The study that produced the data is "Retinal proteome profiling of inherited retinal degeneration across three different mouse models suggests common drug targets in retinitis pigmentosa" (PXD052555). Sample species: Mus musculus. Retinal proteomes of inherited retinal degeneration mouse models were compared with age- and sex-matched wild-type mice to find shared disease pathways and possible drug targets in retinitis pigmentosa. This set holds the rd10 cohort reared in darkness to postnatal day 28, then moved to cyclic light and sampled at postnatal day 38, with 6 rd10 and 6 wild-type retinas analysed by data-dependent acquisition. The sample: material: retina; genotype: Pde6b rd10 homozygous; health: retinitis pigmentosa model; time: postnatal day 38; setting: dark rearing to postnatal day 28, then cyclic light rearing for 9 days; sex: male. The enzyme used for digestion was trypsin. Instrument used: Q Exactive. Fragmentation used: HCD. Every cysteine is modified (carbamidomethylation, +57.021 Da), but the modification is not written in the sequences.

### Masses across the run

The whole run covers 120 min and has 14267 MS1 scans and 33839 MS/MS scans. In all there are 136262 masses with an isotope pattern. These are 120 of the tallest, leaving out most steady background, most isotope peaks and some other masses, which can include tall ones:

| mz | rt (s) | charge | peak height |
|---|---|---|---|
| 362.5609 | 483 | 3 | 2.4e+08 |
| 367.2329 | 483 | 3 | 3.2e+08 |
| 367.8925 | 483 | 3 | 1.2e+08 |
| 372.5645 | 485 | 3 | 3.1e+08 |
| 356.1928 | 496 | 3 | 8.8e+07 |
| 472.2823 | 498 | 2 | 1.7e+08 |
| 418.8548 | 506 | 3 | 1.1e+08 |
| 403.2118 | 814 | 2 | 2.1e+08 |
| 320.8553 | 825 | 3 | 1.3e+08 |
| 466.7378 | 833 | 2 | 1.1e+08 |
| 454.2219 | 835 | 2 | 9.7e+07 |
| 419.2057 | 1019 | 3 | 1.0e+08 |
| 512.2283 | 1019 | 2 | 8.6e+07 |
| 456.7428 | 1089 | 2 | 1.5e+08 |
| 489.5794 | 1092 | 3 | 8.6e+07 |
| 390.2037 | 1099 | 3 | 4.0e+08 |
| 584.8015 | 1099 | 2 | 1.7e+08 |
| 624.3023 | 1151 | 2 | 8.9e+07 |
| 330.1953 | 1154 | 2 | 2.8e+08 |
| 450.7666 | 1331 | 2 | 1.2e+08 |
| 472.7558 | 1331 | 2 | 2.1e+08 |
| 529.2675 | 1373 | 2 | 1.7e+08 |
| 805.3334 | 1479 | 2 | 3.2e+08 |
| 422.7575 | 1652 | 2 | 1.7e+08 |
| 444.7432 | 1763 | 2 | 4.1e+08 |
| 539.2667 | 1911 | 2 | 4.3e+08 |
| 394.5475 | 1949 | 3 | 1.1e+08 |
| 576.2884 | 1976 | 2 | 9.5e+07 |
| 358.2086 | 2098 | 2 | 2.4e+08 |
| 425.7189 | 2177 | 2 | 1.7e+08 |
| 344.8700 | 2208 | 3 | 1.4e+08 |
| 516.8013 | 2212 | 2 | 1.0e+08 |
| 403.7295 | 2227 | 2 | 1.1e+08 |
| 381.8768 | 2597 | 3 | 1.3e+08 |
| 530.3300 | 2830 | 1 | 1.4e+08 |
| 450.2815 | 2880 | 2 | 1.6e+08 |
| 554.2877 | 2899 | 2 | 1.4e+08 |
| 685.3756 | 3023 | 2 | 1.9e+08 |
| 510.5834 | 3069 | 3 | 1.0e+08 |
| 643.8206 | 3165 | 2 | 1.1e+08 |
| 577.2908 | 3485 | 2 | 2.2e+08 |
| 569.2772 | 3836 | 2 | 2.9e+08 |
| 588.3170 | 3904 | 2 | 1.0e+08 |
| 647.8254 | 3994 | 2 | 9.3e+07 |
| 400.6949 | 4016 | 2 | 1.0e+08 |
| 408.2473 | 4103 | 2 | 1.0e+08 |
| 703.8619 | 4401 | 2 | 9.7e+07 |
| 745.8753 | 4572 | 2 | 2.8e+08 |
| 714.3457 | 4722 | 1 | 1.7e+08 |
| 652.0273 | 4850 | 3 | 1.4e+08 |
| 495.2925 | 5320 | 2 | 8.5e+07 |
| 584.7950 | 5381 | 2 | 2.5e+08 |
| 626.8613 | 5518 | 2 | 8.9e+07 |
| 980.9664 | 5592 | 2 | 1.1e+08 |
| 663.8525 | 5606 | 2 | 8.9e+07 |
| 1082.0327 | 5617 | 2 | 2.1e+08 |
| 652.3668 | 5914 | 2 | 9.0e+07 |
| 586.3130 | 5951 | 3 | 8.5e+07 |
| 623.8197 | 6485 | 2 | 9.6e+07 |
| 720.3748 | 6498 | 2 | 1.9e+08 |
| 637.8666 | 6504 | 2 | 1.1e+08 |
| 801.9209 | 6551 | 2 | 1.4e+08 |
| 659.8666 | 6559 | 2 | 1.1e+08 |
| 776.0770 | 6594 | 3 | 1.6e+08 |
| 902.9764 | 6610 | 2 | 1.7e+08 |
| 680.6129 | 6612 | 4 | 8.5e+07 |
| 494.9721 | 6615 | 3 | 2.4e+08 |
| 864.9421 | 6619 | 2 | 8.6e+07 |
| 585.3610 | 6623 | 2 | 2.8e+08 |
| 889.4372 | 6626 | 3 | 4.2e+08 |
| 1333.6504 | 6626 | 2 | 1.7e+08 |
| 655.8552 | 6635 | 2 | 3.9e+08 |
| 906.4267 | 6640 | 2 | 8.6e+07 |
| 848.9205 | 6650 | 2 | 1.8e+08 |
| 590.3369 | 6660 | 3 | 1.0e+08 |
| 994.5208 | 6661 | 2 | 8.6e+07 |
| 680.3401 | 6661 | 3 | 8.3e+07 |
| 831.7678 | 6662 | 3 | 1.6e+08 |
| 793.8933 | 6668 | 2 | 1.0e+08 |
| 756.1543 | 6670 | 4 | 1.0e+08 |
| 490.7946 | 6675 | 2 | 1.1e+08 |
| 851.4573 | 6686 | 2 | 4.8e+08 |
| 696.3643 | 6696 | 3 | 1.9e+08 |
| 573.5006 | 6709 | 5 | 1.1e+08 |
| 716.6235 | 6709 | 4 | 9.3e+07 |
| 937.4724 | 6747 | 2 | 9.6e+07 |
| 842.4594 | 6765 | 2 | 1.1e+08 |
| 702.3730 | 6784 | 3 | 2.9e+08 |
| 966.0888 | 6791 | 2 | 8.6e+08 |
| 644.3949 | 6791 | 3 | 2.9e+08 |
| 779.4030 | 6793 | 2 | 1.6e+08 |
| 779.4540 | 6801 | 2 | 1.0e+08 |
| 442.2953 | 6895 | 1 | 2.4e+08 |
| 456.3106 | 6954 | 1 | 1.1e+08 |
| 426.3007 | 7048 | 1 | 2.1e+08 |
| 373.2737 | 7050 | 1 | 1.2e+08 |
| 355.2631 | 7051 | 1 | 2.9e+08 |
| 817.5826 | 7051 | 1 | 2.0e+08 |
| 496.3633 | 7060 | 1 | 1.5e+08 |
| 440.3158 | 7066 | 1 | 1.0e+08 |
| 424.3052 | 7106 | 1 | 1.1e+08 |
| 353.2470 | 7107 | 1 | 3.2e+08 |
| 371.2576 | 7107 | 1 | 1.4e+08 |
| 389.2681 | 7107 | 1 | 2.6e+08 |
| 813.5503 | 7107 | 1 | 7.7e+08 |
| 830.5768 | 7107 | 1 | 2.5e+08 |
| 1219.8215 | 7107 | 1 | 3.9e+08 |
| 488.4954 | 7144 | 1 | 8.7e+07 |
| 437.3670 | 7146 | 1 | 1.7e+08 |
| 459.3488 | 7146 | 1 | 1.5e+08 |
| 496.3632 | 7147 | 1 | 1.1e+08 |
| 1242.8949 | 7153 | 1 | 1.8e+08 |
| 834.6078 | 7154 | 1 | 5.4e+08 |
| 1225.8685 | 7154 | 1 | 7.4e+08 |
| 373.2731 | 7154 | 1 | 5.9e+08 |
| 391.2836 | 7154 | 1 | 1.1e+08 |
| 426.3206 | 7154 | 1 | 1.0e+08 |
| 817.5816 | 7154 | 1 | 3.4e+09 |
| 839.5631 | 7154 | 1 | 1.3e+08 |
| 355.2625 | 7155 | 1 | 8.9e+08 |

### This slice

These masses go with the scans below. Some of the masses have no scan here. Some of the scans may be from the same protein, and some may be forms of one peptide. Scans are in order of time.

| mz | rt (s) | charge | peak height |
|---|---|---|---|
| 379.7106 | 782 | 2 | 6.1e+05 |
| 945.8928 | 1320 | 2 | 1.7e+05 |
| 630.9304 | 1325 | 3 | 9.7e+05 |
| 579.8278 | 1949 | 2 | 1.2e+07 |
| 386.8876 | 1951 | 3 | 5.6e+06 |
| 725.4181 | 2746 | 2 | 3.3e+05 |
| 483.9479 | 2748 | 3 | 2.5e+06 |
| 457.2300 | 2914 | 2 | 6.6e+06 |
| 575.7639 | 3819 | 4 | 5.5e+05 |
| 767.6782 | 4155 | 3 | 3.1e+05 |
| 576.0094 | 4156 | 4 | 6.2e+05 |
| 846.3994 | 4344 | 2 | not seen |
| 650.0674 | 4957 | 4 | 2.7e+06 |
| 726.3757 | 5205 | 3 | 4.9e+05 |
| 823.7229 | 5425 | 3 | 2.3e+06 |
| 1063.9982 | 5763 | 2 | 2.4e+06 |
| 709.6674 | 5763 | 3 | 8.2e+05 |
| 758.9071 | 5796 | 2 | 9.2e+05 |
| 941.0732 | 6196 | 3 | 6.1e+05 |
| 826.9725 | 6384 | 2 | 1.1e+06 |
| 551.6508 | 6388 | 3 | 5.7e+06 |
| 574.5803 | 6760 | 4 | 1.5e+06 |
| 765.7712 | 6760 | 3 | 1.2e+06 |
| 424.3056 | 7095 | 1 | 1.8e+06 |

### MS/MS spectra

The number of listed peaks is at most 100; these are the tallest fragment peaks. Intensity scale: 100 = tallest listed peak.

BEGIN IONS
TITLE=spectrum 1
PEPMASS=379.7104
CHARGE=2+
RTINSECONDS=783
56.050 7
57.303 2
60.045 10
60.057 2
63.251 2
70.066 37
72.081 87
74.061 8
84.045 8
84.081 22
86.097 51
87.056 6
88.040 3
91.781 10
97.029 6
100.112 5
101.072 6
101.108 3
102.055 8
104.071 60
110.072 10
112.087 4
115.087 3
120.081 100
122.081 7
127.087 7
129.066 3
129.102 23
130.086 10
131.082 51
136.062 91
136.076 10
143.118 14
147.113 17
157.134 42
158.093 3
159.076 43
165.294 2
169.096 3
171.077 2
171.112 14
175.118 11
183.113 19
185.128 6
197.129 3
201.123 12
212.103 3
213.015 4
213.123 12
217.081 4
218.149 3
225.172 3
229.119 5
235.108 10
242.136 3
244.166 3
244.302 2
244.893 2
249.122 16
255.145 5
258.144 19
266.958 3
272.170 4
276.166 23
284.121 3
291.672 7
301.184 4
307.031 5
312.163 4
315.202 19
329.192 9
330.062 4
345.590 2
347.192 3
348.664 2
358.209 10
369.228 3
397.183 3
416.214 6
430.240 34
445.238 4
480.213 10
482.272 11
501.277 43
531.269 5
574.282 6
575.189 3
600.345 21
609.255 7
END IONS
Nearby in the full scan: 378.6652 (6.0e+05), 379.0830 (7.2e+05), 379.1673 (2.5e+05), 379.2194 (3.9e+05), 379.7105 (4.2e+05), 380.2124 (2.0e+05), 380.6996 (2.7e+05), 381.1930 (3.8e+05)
Peak assignments:
- 175.12: y(1)
- 272.17: y(2)
- 329.19: y(3)
- 430.24: y(4)
- 501.28: y(5)
- 600.35: y(6)
- 159.08: b(2)
- 258.14: b(3)
- 158.09: y(1)-17
- 255.15: y(2)-17
- 312.16: y(3)-17
- 242.14: y(5)-18(2+)
- 291.67: y(6)-18(2+)
- 60.05: a(1)
- 131.08: a(2)
- 70.07: Imm-P
- 72.08: Imm-V
- 74.06: Imm-T
- 112.09: Imm-R-17
Sequence: SAVATGPR (prob. 99%)
Protein: Centromere protein V (Cenpv, Q9CXS4)

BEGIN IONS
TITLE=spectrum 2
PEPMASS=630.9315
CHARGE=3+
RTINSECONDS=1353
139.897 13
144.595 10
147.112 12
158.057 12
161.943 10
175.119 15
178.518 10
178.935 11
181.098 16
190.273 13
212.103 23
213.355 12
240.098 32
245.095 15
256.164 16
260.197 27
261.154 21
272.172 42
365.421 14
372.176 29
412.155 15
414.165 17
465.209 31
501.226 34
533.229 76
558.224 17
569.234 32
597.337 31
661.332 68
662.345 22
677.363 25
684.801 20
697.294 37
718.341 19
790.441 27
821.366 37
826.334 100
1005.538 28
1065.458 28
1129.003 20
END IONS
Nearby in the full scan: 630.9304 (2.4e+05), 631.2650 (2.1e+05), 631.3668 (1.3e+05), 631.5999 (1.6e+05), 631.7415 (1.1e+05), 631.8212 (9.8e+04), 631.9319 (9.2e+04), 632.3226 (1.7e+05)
Peak assignments:
- 147.11: y(1)
- 261.15: y(2)
- 465.21: y(4)
- 661.33: y(6)
- 821.37: y(7)
- 1065.46: y(9)
- 533.23: y(9)(2+)
- 569.23: b(5)
- 697.29: b(6)
- 826.33: b(7)
- 597.34: y(6)-64
- 245.10: int(PM(+15.99))
Sequence: HSQTDQEPM(+15.99)CPVGM(+15.99)NK (prob. 99%)
Protein: Collagen alpha-2(IV) chain (Col4a2, P08122)

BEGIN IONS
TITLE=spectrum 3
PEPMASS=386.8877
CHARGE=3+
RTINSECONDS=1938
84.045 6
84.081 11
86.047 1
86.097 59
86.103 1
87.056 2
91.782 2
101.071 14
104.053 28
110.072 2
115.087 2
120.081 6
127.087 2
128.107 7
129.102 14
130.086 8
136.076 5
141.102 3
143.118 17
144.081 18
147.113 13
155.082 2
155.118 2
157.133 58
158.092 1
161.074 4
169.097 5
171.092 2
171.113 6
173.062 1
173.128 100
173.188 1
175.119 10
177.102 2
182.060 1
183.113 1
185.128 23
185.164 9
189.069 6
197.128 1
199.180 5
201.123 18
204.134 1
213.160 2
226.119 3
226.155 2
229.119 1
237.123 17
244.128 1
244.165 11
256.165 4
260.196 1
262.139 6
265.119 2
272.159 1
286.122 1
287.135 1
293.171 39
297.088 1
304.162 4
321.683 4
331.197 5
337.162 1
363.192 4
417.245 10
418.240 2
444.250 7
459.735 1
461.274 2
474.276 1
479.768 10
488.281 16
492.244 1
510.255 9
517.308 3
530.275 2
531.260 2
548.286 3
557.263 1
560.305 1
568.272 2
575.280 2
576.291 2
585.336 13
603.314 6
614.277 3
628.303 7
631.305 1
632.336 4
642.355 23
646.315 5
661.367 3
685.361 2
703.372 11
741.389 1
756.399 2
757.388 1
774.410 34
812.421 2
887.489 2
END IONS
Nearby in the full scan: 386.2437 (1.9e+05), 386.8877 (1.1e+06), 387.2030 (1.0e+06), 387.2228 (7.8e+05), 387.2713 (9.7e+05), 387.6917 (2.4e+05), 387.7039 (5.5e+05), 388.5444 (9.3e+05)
Peak assignments:
- 147.11: y(1)
- 262.14: y(2)
- 517.31: y(4)
- 632.34: y(5)
- 703.37: y(6)
- 774.41: y(7)
- 887.49: y(8)
- 444.25: y(8)(2+)
- 479.77: y(9)(2+)
- 201.12: b(2)
- 272.16: b(3)
- 129.10: y(1)-18
- 130.09: y(1)-17
- 244.13: y(2)-18
- 685.36: y(6)-18
- 756.40: y(7)-18
- 757.39: y(7)-17
- 183.11: b(2)-18
- 173.13: a(2)
- 244.17: a(3)
- 143.12: int(VA-28)
- 157.13: int(AI-28)
- 171.11: int(VA)
- 185.13: int(AI)
- 256.17: int(AIA)
- 84.08: Imm-K-17
- 86.10: Imm-L/I
Sequence: TVAIAADRVDK (prob. 99%)
Protein: Odorant-binding protein 1a (Obp1a, Q9D3H2)
Probably co-isolated: MGPAIER (2+), giving y(1) 175.12, b(2) 189.07, b(3) 286.12, y(2) 304.16, y(3) 417.25, y(4) 488.28, y(5) 585.34, y(6) 642.36

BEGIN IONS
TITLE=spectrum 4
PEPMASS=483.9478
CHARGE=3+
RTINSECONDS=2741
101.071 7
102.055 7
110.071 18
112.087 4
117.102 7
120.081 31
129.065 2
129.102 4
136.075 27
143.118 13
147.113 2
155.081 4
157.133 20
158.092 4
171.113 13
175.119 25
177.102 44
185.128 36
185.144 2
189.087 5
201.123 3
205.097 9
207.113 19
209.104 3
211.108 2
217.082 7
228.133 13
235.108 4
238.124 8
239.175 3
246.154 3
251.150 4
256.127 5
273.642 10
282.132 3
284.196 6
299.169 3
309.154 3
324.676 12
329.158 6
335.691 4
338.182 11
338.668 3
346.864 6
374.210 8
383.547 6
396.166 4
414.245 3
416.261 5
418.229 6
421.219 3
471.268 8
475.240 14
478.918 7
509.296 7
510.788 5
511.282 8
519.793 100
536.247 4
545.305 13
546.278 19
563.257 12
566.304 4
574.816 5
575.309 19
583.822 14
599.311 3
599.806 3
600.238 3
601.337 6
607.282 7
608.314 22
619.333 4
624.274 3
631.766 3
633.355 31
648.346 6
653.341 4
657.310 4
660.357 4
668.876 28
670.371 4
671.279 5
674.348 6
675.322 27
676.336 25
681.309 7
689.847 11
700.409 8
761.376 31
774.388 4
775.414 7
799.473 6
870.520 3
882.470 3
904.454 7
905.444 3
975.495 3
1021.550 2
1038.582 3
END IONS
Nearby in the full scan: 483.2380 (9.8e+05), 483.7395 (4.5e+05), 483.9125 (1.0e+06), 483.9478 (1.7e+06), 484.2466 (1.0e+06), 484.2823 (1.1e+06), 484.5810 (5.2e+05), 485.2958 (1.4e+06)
Peak assignments:
- 175.12: y(1)
- 670.37: y(6)
- 335.69: y(6)(2+)
- 471.27: y(9)(2+)
- 1038.58: y(10)
- 519.79: y(10)(2+)
- 583.82: y(11)(2+)
- 633.36: y(12)(2+)
- 668.88: y(13)(2+)
- 185.13: b(2)
- 284.20: b(3)
- 158.09: y(1)-17
- 653.34: y(6)-17
- 1021.55: y(10)-17
- 510.79: y(10)-18(2+)
- 511.28: y(10)-17(2+)
- 574.82: y(11)-18(2+)
- 575.31: y(11)-17(2+)
- 660.36: y(13)-17(2+)
- 157.13: a(2)
- 256.13: int(PGT)
- 299.17: int(AVQ)
- 101.07: Imm-Q
- 112.09: Imm-R-17
Sequence: IAVQPGTLGPQGRR (prob. 99%)
Protein: Collagen alpha-2(IV) chain (Col4a2, P08122)
Probably co-isolated: AYGRDIVEAHYR (3+), giving b(2) 235.11, y(2) 338.18, y(3) 475.24, y(4) 546.28, b(5) 563.26, y(5) 675.32, b(6) 676.34, y(6) 774.39, b(7) 775.41, b(8) 904.45, b(9) 975.50

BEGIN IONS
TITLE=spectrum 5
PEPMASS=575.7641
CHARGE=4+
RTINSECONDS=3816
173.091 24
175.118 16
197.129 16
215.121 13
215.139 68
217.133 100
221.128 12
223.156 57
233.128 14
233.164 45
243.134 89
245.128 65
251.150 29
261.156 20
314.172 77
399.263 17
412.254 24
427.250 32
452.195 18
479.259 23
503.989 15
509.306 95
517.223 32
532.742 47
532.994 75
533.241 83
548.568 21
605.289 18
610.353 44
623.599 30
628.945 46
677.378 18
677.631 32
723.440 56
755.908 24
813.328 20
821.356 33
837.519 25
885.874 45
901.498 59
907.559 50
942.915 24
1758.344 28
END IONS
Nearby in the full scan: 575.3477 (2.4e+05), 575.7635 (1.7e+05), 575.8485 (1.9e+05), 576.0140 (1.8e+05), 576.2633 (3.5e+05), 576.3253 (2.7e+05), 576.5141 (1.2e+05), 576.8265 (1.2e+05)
Peak assignments:
- 261.16: y(2)
- 479.26: y(4)
- 821.36: y(14)(2+)
- 885.87: y(15)(2+)
- 677.63: y(17)(3+)
- 532.74: y(18)(4+)
- 173.09: b(2)
- 532.99: y(18)(4+) M+1
- 533.24: y(18)(4+) M+2
Sequence: ATPFIECNGGRGTCHYFANK (prob. 90%)
Protein: Collagen alpha-2(IV) chain (Col4a2, P08122)
Probably co-isolated: LEAIITPPPAK (2+), giving b(2) 243.13, b(3) 314.17, y(4) 412.25, y(5) 509.31, y(6) 610.35, y(7) 723.44, y(9) 907.56

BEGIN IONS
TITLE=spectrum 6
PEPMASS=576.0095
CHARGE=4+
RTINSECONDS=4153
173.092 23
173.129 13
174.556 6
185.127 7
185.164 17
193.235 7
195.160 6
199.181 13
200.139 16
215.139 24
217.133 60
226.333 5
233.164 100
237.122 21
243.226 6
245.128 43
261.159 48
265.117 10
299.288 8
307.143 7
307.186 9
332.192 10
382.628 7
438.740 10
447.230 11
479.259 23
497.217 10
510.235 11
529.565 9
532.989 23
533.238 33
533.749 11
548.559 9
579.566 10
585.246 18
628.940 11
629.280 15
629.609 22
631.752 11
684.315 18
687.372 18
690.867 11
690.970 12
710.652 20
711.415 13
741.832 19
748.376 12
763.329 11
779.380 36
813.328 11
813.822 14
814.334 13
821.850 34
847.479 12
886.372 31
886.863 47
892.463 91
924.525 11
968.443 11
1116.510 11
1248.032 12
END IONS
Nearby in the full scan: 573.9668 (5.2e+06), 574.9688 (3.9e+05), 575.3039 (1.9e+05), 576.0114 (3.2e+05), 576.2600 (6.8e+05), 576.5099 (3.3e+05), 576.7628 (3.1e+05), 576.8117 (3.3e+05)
Compared with scan 5, the neutral mass is about 0.98 Da heavier. Recurring here: that scan's b(2), y(2) and y(4). Shifted by that mass, divided by the ion's charge: scan 5's y(14)(2+) to 821.85, y(15)(2+) to 886.37, y(18)(4+) to 532.99.
Peak assignments:
- 261.16: y(2)
- 332.19: y(3)
- 479.26: y(4)
- 779.38: y(6)
- 684.32: y(12)(2+)
- 741.83: y(13)(2+)
- 821.85: y(14)(2+)
- 886.37: y(15)(2+)
- 628.94: y(16)(3+)
- 532.99: y(18)(4+)
- 173.09: b(2)
- 813.33: y(14)-17(2+)
- 533.24: y(18)(4+) M+1
- 629.28: y(16)(3+) M+1
- 629.61: y(16)(3+) M+2
- 813.82: y(14)-17(2+) M+1
Sequence: ATPFIECN(+0.98)GGRGTCHYFANK (prob. 99%)
Protein: Collagen alpha-2(IV) chain (Col4a2, P08122)

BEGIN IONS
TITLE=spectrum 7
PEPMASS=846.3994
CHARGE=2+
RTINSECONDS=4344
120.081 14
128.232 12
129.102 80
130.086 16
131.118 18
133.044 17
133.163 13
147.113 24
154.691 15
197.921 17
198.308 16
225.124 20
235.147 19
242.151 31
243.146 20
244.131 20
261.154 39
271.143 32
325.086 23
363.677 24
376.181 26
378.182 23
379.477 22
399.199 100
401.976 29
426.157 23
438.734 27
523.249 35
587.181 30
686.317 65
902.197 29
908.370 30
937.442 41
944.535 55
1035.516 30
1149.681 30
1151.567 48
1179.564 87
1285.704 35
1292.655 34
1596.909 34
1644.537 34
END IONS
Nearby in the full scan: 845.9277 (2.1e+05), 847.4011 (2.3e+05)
Peak assignments:
- 147.11: y(1)
- 261.15: y(2)
- 376.18: y(3)
- 523.25: y(4)
- 686.32: y(5)
- 242.15: b(2)
- 129.10: y(1)-18
- 130.09: y(1)-17
- 243.15: y(2)-18
- 244.13: y(2)-17
- 225.12: b(2)-17
- 120.08: Imm-F
Sequence: IQDGQTTYVYFDNK (prob. 90%)
Protein: Junctional adhesion molecule C (Jam3, Q9D8B7)

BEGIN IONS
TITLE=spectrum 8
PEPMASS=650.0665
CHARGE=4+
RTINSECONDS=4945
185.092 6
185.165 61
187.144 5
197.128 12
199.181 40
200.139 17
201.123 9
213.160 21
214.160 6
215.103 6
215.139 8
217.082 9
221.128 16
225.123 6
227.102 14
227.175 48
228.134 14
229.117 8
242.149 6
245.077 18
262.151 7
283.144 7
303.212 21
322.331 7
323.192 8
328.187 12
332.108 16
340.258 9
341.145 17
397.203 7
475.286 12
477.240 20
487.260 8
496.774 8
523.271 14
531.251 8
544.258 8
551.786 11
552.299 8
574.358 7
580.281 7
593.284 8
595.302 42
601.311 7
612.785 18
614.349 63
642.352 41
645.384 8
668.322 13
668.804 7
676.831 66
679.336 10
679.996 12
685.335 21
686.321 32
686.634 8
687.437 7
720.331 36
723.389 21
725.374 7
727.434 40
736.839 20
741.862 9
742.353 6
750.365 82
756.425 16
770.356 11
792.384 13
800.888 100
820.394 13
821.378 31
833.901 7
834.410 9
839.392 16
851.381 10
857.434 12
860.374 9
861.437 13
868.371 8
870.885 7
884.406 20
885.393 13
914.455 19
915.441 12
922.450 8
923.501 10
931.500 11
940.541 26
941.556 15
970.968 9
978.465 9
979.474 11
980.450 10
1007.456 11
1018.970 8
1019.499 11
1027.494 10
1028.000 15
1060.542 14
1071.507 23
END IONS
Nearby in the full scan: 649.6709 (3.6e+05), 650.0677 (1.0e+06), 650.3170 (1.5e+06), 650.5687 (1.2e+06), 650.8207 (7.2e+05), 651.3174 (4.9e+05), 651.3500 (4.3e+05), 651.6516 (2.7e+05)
Peak assignments:
- 303.21: y(2)
- 645.38: y(5)
- 323.19: y(5)(2+)
- 487.26: y(8)(2+)
- 551.79: y(9)(2+)
- 595.30: y(10)(2+)
- 397.20: y(10)(3+)
- 676.83: y(11)(2+)
- 750.37: y(12)(2+)
- 800.89: y(13)(2+)
- 857.43: y(14)(2+)
- 914.46: y(15)(2+)
- 1027.49: y(17)(2+)
- 685.34: y(17)(3+)
- 213.16: b(2)
- 328.19: b(3)
- 544.26: b(5)
- 770.36: b(7)
- 884.41: b(8)
- 668.32: y(11)-17(2+)
- 741.86: y(12)-17(2+)
- 792.38: y(13)-17(2+)
- 1018.97: y(17)-17(2+)
- 979.47: b(9)-18
- 980.45: b(9)-17
- 185.17: a(2)
- 332.11: int(DES)
- 341.15: int(PEN)
- 1028.00: y(17)(2+) M+1
Sequence: LVDESPENLTFYSENVDRADRK (prob. 99%)
Protein: Odorant-binding protein 1a (Obp1a, Q9D3H2)

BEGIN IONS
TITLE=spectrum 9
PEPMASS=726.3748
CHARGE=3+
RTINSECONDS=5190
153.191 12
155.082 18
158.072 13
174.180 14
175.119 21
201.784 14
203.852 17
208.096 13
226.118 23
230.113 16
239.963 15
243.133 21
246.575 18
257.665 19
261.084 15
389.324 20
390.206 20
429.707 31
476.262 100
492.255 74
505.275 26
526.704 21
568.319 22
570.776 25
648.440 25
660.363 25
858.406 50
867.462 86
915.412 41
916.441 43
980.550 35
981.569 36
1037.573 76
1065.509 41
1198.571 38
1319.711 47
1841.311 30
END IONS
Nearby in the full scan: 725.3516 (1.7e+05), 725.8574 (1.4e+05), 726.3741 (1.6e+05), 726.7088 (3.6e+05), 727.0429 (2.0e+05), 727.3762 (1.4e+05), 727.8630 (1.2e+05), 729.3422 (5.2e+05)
Peak assignments:
- 175.12: y(1)
- 476.26: y(4)
- 858.41: y(8)
- 429.71: y(8)(2+)
- 570.78: y(11)(2+)
- 568.32: b(6)
- 867.46: b(9)
- 980.55: b(10)
- 1037.57: b(11)
- 1319.71: b(14)
- 660.36: b(14)(2+)
- 155.08: int(GP)
- 226.12: int(PQ)
- 243.13: int(EI)
Sequence: RGLP(+15.99)GALGEIGPQGPP(+15.99)GDPGFR (prob. 20%); alternatively RGLP(+15.99)GALGEIGPQGPPGDP(+15.99)GFR (prob. 20%); alternatively other (prob. 60%)
Positional isomers that this scan does not fully resolve.
Protein: Collagen alpha-2(IV) chain (Col4a2, P08122), if the peptide is right

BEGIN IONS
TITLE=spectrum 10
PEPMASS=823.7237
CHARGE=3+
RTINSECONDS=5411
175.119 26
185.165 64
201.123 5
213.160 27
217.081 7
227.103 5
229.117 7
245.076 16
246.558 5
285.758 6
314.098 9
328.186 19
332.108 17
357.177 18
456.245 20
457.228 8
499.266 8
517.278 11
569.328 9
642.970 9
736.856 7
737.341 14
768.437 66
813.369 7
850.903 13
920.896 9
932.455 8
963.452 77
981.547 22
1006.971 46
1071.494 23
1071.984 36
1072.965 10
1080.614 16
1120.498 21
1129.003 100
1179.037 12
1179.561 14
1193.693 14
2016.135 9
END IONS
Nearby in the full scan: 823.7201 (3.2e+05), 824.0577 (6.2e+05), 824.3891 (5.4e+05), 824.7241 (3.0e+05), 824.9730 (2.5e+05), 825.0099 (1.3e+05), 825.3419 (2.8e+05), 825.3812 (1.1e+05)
Against scan 8, this peptide measures about 128.09 Da lighter. Shared peaks include that scan's b(2) and b(3). Moved by the same mass, divided by the ion's charge: that scan's y(2) to 175.12 (y(1) here), y(17)(2+) to 963.45 (y(16)(2+) here).
Peak assignments:
- 175.12: y(1)
- 963.45: y(16)(2+)
- 1006.97: y(17)(2+)
- 1071.49: y(18)(2+)
- 1129.00: y(19)(2+)
- 213.16: b(2)
- 328.19: b(3)
- 457.23: b(4)
- 1120.50: y(19)-17(2+)
- 185.17: a(2)
- 217.08: int(ES)
- 227.10: int(PE)
- 245.08: int(DE)
- 314.10: int(DES-18)
- 332.11: int(DES)
- 357.18: int(ENL)
Sequence: LVDESPENLTFYSENVDRADR (prob. 90%)
Protein: Odorant-binding protein 1a (Obp1a, Q9D3H2)

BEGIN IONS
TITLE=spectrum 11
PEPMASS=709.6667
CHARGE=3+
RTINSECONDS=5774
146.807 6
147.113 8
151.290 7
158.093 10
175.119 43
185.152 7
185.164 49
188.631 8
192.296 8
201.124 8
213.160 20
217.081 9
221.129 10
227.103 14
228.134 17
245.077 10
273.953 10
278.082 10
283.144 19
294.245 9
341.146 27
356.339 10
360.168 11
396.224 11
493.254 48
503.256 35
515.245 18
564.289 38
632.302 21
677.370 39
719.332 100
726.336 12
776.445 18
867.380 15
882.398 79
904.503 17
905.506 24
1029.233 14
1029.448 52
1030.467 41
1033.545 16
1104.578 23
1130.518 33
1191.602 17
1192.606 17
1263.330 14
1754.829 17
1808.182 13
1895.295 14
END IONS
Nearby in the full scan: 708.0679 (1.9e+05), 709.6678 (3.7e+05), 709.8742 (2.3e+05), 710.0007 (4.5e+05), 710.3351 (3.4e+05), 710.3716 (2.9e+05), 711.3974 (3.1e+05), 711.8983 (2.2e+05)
Relative to scan 8, the neutral mass is about 470.26 Da lighter. Shared peaks include scan 8's b(2). Shifted by that mass, divided by the ion's charge: scan 8's y(10)(2+) to 360.17 (y(6)(2+) here), y(12)(2+) to 515.25 (y(8)(2+) here).
Peak assignments:
- 175.12: y(1)
- 503.26: y(4)
- 632.30: y(5)
- 719.33: y(6)
- 360.17: y(6)(2+)
- 882.40: y(7)
- 1029.45: y(8)
- 515.25: y(8)(2+)
- 1130.52: y(9)
- 213.16: b(2)
- 158.09: y(1)-17
- 867.38: b(8)-17
- 185.16: a(2)
- 217.08: int(ES)
- 227.10: int(PE)
- 245.08: int(DE)
- 341.15: int(PEN)
Sequence: LVDESPENLTFYSENVDR (prob. 90%)
Protein: Odorant-binding protein 1a (Obp1a, Q9D3H2)
Probably co-isolated: GAVSAEQVIAGFNR (2+), giving b(3) 228.13, y(4) 493.25, y(5) 564.29, y(6) 677.37, y(7) 776.45, y(8) 904.50, y(9) 1033.55, y(10) 1104.58

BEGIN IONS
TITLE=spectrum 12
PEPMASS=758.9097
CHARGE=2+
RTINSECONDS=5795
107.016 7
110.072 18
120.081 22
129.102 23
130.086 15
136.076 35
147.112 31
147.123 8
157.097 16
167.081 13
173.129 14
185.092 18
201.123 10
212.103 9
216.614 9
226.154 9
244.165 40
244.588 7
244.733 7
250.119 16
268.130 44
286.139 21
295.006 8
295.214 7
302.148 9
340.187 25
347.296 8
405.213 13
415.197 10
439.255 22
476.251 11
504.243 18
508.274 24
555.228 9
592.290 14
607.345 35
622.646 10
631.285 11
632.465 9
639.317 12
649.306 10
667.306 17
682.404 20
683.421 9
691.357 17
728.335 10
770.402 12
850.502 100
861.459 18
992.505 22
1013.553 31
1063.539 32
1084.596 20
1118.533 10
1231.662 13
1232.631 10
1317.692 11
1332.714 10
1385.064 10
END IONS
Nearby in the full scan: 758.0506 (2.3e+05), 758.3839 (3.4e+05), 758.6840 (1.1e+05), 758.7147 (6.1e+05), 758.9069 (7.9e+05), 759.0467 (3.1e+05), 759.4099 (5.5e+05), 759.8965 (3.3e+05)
Peak assignments:
- 147.11: y(1)
- 244.17: y(2)
- 682.40: y(6)
- 850.50: y(8)
- 1013.55: y(9)
- 1084.60: y(10)
- 1231.66: y(11)
- 1332.71: y(12)
- 185.09: b(2)
- 286.14: b(3)
- 504.24: b(5)
- 667.31: b(6)
- 129.10: y(1)-18
- 130.09: y(1)-17
- 226.15: y(2)-18
- 167.08: b(2)-18
- 268.13: b(3)-18
- 415.20: b(4)-18
- 649.31: b(6)-18
- 157.10: a(2)
- 476.25: a(5)
- 340.19: int(PLE)
- 439.26: int(PLEV)
- 508.27: int(PAPLE)
- 607.35: int(PAPLEV)
- 120.08: Imm-F
- 136.08: Imm-Y
Sequence: PSTFAYPAPLEVPK (prob. 99%)
Protein: 26S proteasome non-ATPase regulatory subunit 1 (Psmd1, Q3TXS7)

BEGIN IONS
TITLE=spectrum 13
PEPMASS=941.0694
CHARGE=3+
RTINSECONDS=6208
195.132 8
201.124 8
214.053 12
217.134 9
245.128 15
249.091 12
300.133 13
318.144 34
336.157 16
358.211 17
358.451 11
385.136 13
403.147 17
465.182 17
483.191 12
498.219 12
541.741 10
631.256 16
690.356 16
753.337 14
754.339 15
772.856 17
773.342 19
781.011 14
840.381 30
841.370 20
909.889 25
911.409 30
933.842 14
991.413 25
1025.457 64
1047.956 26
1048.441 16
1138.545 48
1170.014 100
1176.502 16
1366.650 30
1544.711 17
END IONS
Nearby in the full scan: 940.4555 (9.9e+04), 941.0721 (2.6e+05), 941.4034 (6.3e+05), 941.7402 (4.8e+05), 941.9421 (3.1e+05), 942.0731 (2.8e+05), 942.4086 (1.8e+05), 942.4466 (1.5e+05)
Peak assignments:
- 690.36: y(6)
- 1176.50: y(9)
- 772.86: y(13)(2+)
- 909.89: y(15)(2+)
- 991.41: y(16)(2+)
- 1047.96: y(17)(2+)
- 1170.01: y(19)(2+)
- 336.16: b(3)
- 483.19: b(4)
- 840.38: b(7)
- 318.14: b(3)-18
- 465.18: b(4)-18
- 217.13: int(PF-28)
- 245.13: int(PF)
- 249.09: int(TM(+15.99))
- 358.21: int(PFL)
Sequence: FSTM(+15.99)PFLYCNPGDVCYYASRNDK (prob. 90%)
Protein: Collagen alpha-2(IV) chain (Col4a2, P08122)

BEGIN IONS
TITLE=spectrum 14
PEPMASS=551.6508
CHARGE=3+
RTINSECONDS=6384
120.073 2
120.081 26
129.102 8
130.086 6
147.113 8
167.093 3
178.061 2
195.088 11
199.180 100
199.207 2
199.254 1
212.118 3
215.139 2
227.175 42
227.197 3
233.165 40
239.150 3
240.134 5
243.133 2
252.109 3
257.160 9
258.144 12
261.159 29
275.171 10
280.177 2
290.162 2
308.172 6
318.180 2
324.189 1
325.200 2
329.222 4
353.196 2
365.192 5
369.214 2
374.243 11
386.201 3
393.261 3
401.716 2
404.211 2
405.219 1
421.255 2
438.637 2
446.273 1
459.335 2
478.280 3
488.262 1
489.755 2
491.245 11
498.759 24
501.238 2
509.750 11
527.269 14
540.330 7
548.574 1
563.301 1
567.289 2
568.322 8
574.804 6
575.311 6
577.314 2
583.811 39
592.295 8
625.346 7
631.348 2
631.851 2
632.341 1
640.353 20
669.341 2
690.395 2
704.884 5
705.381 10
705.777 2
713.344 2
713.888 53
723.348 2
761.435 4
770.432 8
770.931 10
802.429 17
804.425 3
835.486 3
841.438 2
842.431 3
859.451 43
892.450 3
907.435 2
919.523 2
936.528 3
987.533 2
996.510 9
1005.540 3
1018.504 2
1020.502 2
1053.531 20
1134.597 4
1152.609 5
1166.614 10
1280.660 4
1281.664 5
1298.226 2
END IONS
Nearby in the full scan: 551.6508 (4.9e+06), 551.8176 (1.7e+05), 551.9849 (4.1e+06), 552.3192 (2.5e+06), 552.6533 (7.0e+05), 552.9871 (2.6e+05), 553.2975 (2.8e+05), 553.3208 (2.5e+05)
Peak assignments:
- 147.11: y(1)
- 275.17: y(2)
- 404.21: y(3)
- 491.25: y(4)
- 592.30: y(5)
- 705.38: y(6)
- 353.20: y(6)(2+)
- 802.43: y(7)
- 401.72: y(7)(2+)
- 859.45: y(8)
- 996.51: y(9)
- 498.76: y(9)(2+)
- 1053.53: y(10)
- 527.27: y(10)(2+)
- 1166.61: y(11)
- 583.81: y(11)(2+)
- 640.35: y(12)(2+)
- 713.89: y(13)(2+)
- 770.43: y(14)(2+)
- 227.18: b(2)
- 374.24: b(3)
- 129.10: y(1)-18
- 130.09: y(1)-17
- 257.16: y(2)-18
- 258.14: y(2)-17
- 386.20: y(3)-18
- 841.44: y(8)-18
- 842.43: y(8)-17
- 489.76: y(9)-18(2+)
- 574.80: y(11)-18(2+)
- 631.35: y(12)-18(2+)
- 704.88: y(13)-18(2+)
- 199.18: a(2)
- 167.09: int(GH-28)
- 195.09: int(GH)
- 215.14: int(LT)
- 233.17: int(LF-28)
- 252.11: int(GHG)
- 261.16: int(LF)
- 308.17: int(LGH)
- 365.19: int(LGHG)
- 369.21: int(GPLT)
- 421.26: int(ILGH)
- 120.08: Imm-F
- 575.31: y(11)-18(2+) M+1
- 631.85: y(12)-18(2+) M+1
- 770.93: y(14)(2+) M+1
Sequence: LLFILGHGPLTSEQK (prob. 99%)
Protein: Odorant-binding protein 1a (Obp1a, Q9D3H2)

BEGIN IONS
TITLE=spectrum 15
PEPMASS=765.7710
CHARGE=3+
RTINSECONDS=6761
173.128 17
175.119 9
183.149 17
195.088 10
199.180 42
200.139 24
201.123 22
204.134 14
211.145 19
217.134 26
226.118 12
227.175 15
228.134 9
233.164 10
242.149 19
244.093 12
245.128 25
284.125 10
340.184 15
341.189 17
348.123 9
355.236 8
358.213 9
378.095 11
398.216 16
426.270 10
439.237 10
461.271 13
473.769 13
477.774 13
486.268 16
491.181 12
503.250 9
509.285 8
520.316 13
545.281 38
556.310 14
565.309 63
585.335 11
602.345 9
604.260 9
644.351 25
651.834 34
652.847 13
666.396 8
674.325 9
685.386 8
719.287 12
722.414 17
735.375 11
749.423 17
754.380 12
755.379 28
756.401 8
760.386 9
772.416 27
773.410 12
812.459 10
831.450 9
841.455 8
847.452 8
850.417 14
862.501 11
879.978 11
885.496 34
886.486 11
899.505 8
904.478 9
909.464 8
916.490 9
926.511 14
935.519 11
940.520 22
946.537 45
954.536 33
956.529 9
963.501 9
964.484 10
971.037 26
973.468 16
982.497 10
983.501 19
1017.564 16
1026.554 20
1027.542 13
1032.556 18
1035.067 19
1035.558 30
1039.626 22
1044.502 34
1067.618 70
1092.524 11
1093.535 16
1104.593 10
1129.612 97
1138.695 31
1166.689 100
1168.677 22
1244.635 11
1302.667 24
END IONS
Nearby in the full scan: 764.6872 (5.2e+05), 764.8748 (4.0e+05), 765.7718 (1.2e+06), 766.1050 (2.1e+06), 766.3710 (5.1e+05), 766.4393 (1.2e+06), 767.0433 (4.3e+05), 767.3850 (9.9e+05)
Peak assignments:
- 204.13: y(2)
- 341.19: y(3)
- 398.22: y(4)
- 545.28: y(5)
- 644.35: y(6)
- 772.42: y(7)
- 885.50: y(8)
- 1032.56: y(9)
- 1129.61: y(10)
- 565.31: y(10)(2+)
- 935.52: y(17)(2+)
- 971.04: y(18)(2+)
- 1035.07: y(19)(2+)
- 227.18: b(2)
- 355.24: b(3)
- 426.27: b(4)
- 954.54: b(9)
- 477.77: b(9)(2+)
- 1067.62: b(10)
- 1166.69: b(11)
- 755.38: y(7)-17
- 926.51: y(17)-18(2+)
- 1026.55: y(19)-17(2+)
- 199.18: a(2)
- 1039.63: a(10)
- 1138.70: a(11)
- 173.13: int(IS-28)
- 195.09: int(GH)
- 200.14: int(QV-28)
- 201.12: int(IS)
- 217.13: int(PF-28)
- 228.13: int(QV)
- 242.15: int(LQ)
- 245.13: int(PF)
- 358.21: int(PFL)
- 486.27: int(PFLQ)
- 585.34: int(PFLQV)
Sequence: LLQAISRDGIVPFLQVFGHGK (prob. 99%)
Protein: Solute carrier family 12 member 5 (Slc12a5, Q91V14)

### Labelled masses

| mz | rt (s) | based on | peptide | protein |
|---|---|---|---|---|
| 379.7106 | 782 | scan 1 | SAVATGPR | Cenpv |
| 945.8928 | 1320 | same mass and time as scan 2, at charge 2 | HSQTDQEPM(+15.99)CPVGM(+15.99)NK | Col4a2 |
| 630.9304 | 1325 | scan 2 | HSQTDQEPM(+15.99)CPVGM(+15.99)NK | Col4a2 |
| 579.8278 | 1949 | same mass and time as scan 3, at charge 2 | TVAIAADRVDK | Obp1a |
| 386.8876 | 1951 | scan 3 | TVAIAADRVDK | Obp1a |
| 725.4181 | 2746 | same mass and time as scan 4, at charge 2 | IAVQPGTLGPQGRR | Col4a2 |
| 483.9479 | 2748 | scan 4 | IAVQPGTLGPQGRR | Col4a2 |
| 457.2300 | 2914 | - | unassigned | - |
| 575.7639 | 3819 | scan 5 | ATPFIECNGGRGTCHYFANK | Col4a2 |
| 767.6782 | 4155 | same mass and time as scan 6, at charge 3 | ATPFIECN(+0.98)GGRGTCHYFANK | Col4a2 |
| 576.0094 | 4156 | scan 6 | ATPFIECN(+0.98)GGRGTCHYFANK | Col4a2 |
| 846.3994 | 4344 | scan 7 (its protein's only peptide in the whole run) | IQDGQTTYVYFDNK | Jam3 (rests on one peptide) |
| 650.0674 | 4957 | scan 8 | LVDESPENLTFYSENVDRADRK | Obp1a |
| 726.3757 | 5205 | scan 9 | RGLP(+15.99)GALGEIGPQGPP(+15.99)GDPGFR (only a guess) | Col4a2, if the peptide is right |
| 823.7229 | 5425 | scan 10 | LVDESPENLTFYSENVDRADR | Obp1a |
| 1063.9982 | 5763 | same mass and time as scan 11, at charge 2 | LVDESPENLTFYSENVDR | Obp1a |
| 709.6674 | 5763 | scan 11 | LVDESPENLTFYSENVDR | Obp1a |
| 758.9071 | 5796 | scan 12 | PSTFAYPAPLEVPK | Psmd1 |
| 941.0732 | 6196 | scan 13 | FSTM(+15.99)PFLYCNPGDVCYYASRNDK | Col4a2 |
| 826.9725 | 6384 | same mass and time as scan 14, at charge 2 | LLFILGHGPLTSEQK | Obp1a |
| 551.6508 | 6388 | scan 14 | LLFILGHGPLTSEQK | Obp1a |
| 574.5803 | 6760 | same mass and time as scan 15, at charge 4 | LLQAISRDGIVPFLQVFGHGK | Slc12a5 |
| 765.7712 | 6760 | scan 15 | LLQAISRDGIVPFLQVFGHGK | Slc12a5 |
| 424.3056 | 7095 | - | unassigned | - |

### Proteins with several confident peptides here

- Scans 2, 4, 5, 6 and 13: 4 peptides of Collagen alpha-2(IV) chain (Col4a2, P08122). These scans cover residues 1392-1405, 1490-1505, 1536-1558 and 1647-1666 of its 1707 residues. Scan 9 may belong here too.
- Scans 3, 8, 10, 11 and 14: 5 peptides of Odorant-binding protein 1a (Obp1a, Q9D3H2). These scans cover residues 24-34, 97-118 and 121-135 of its 163 residues.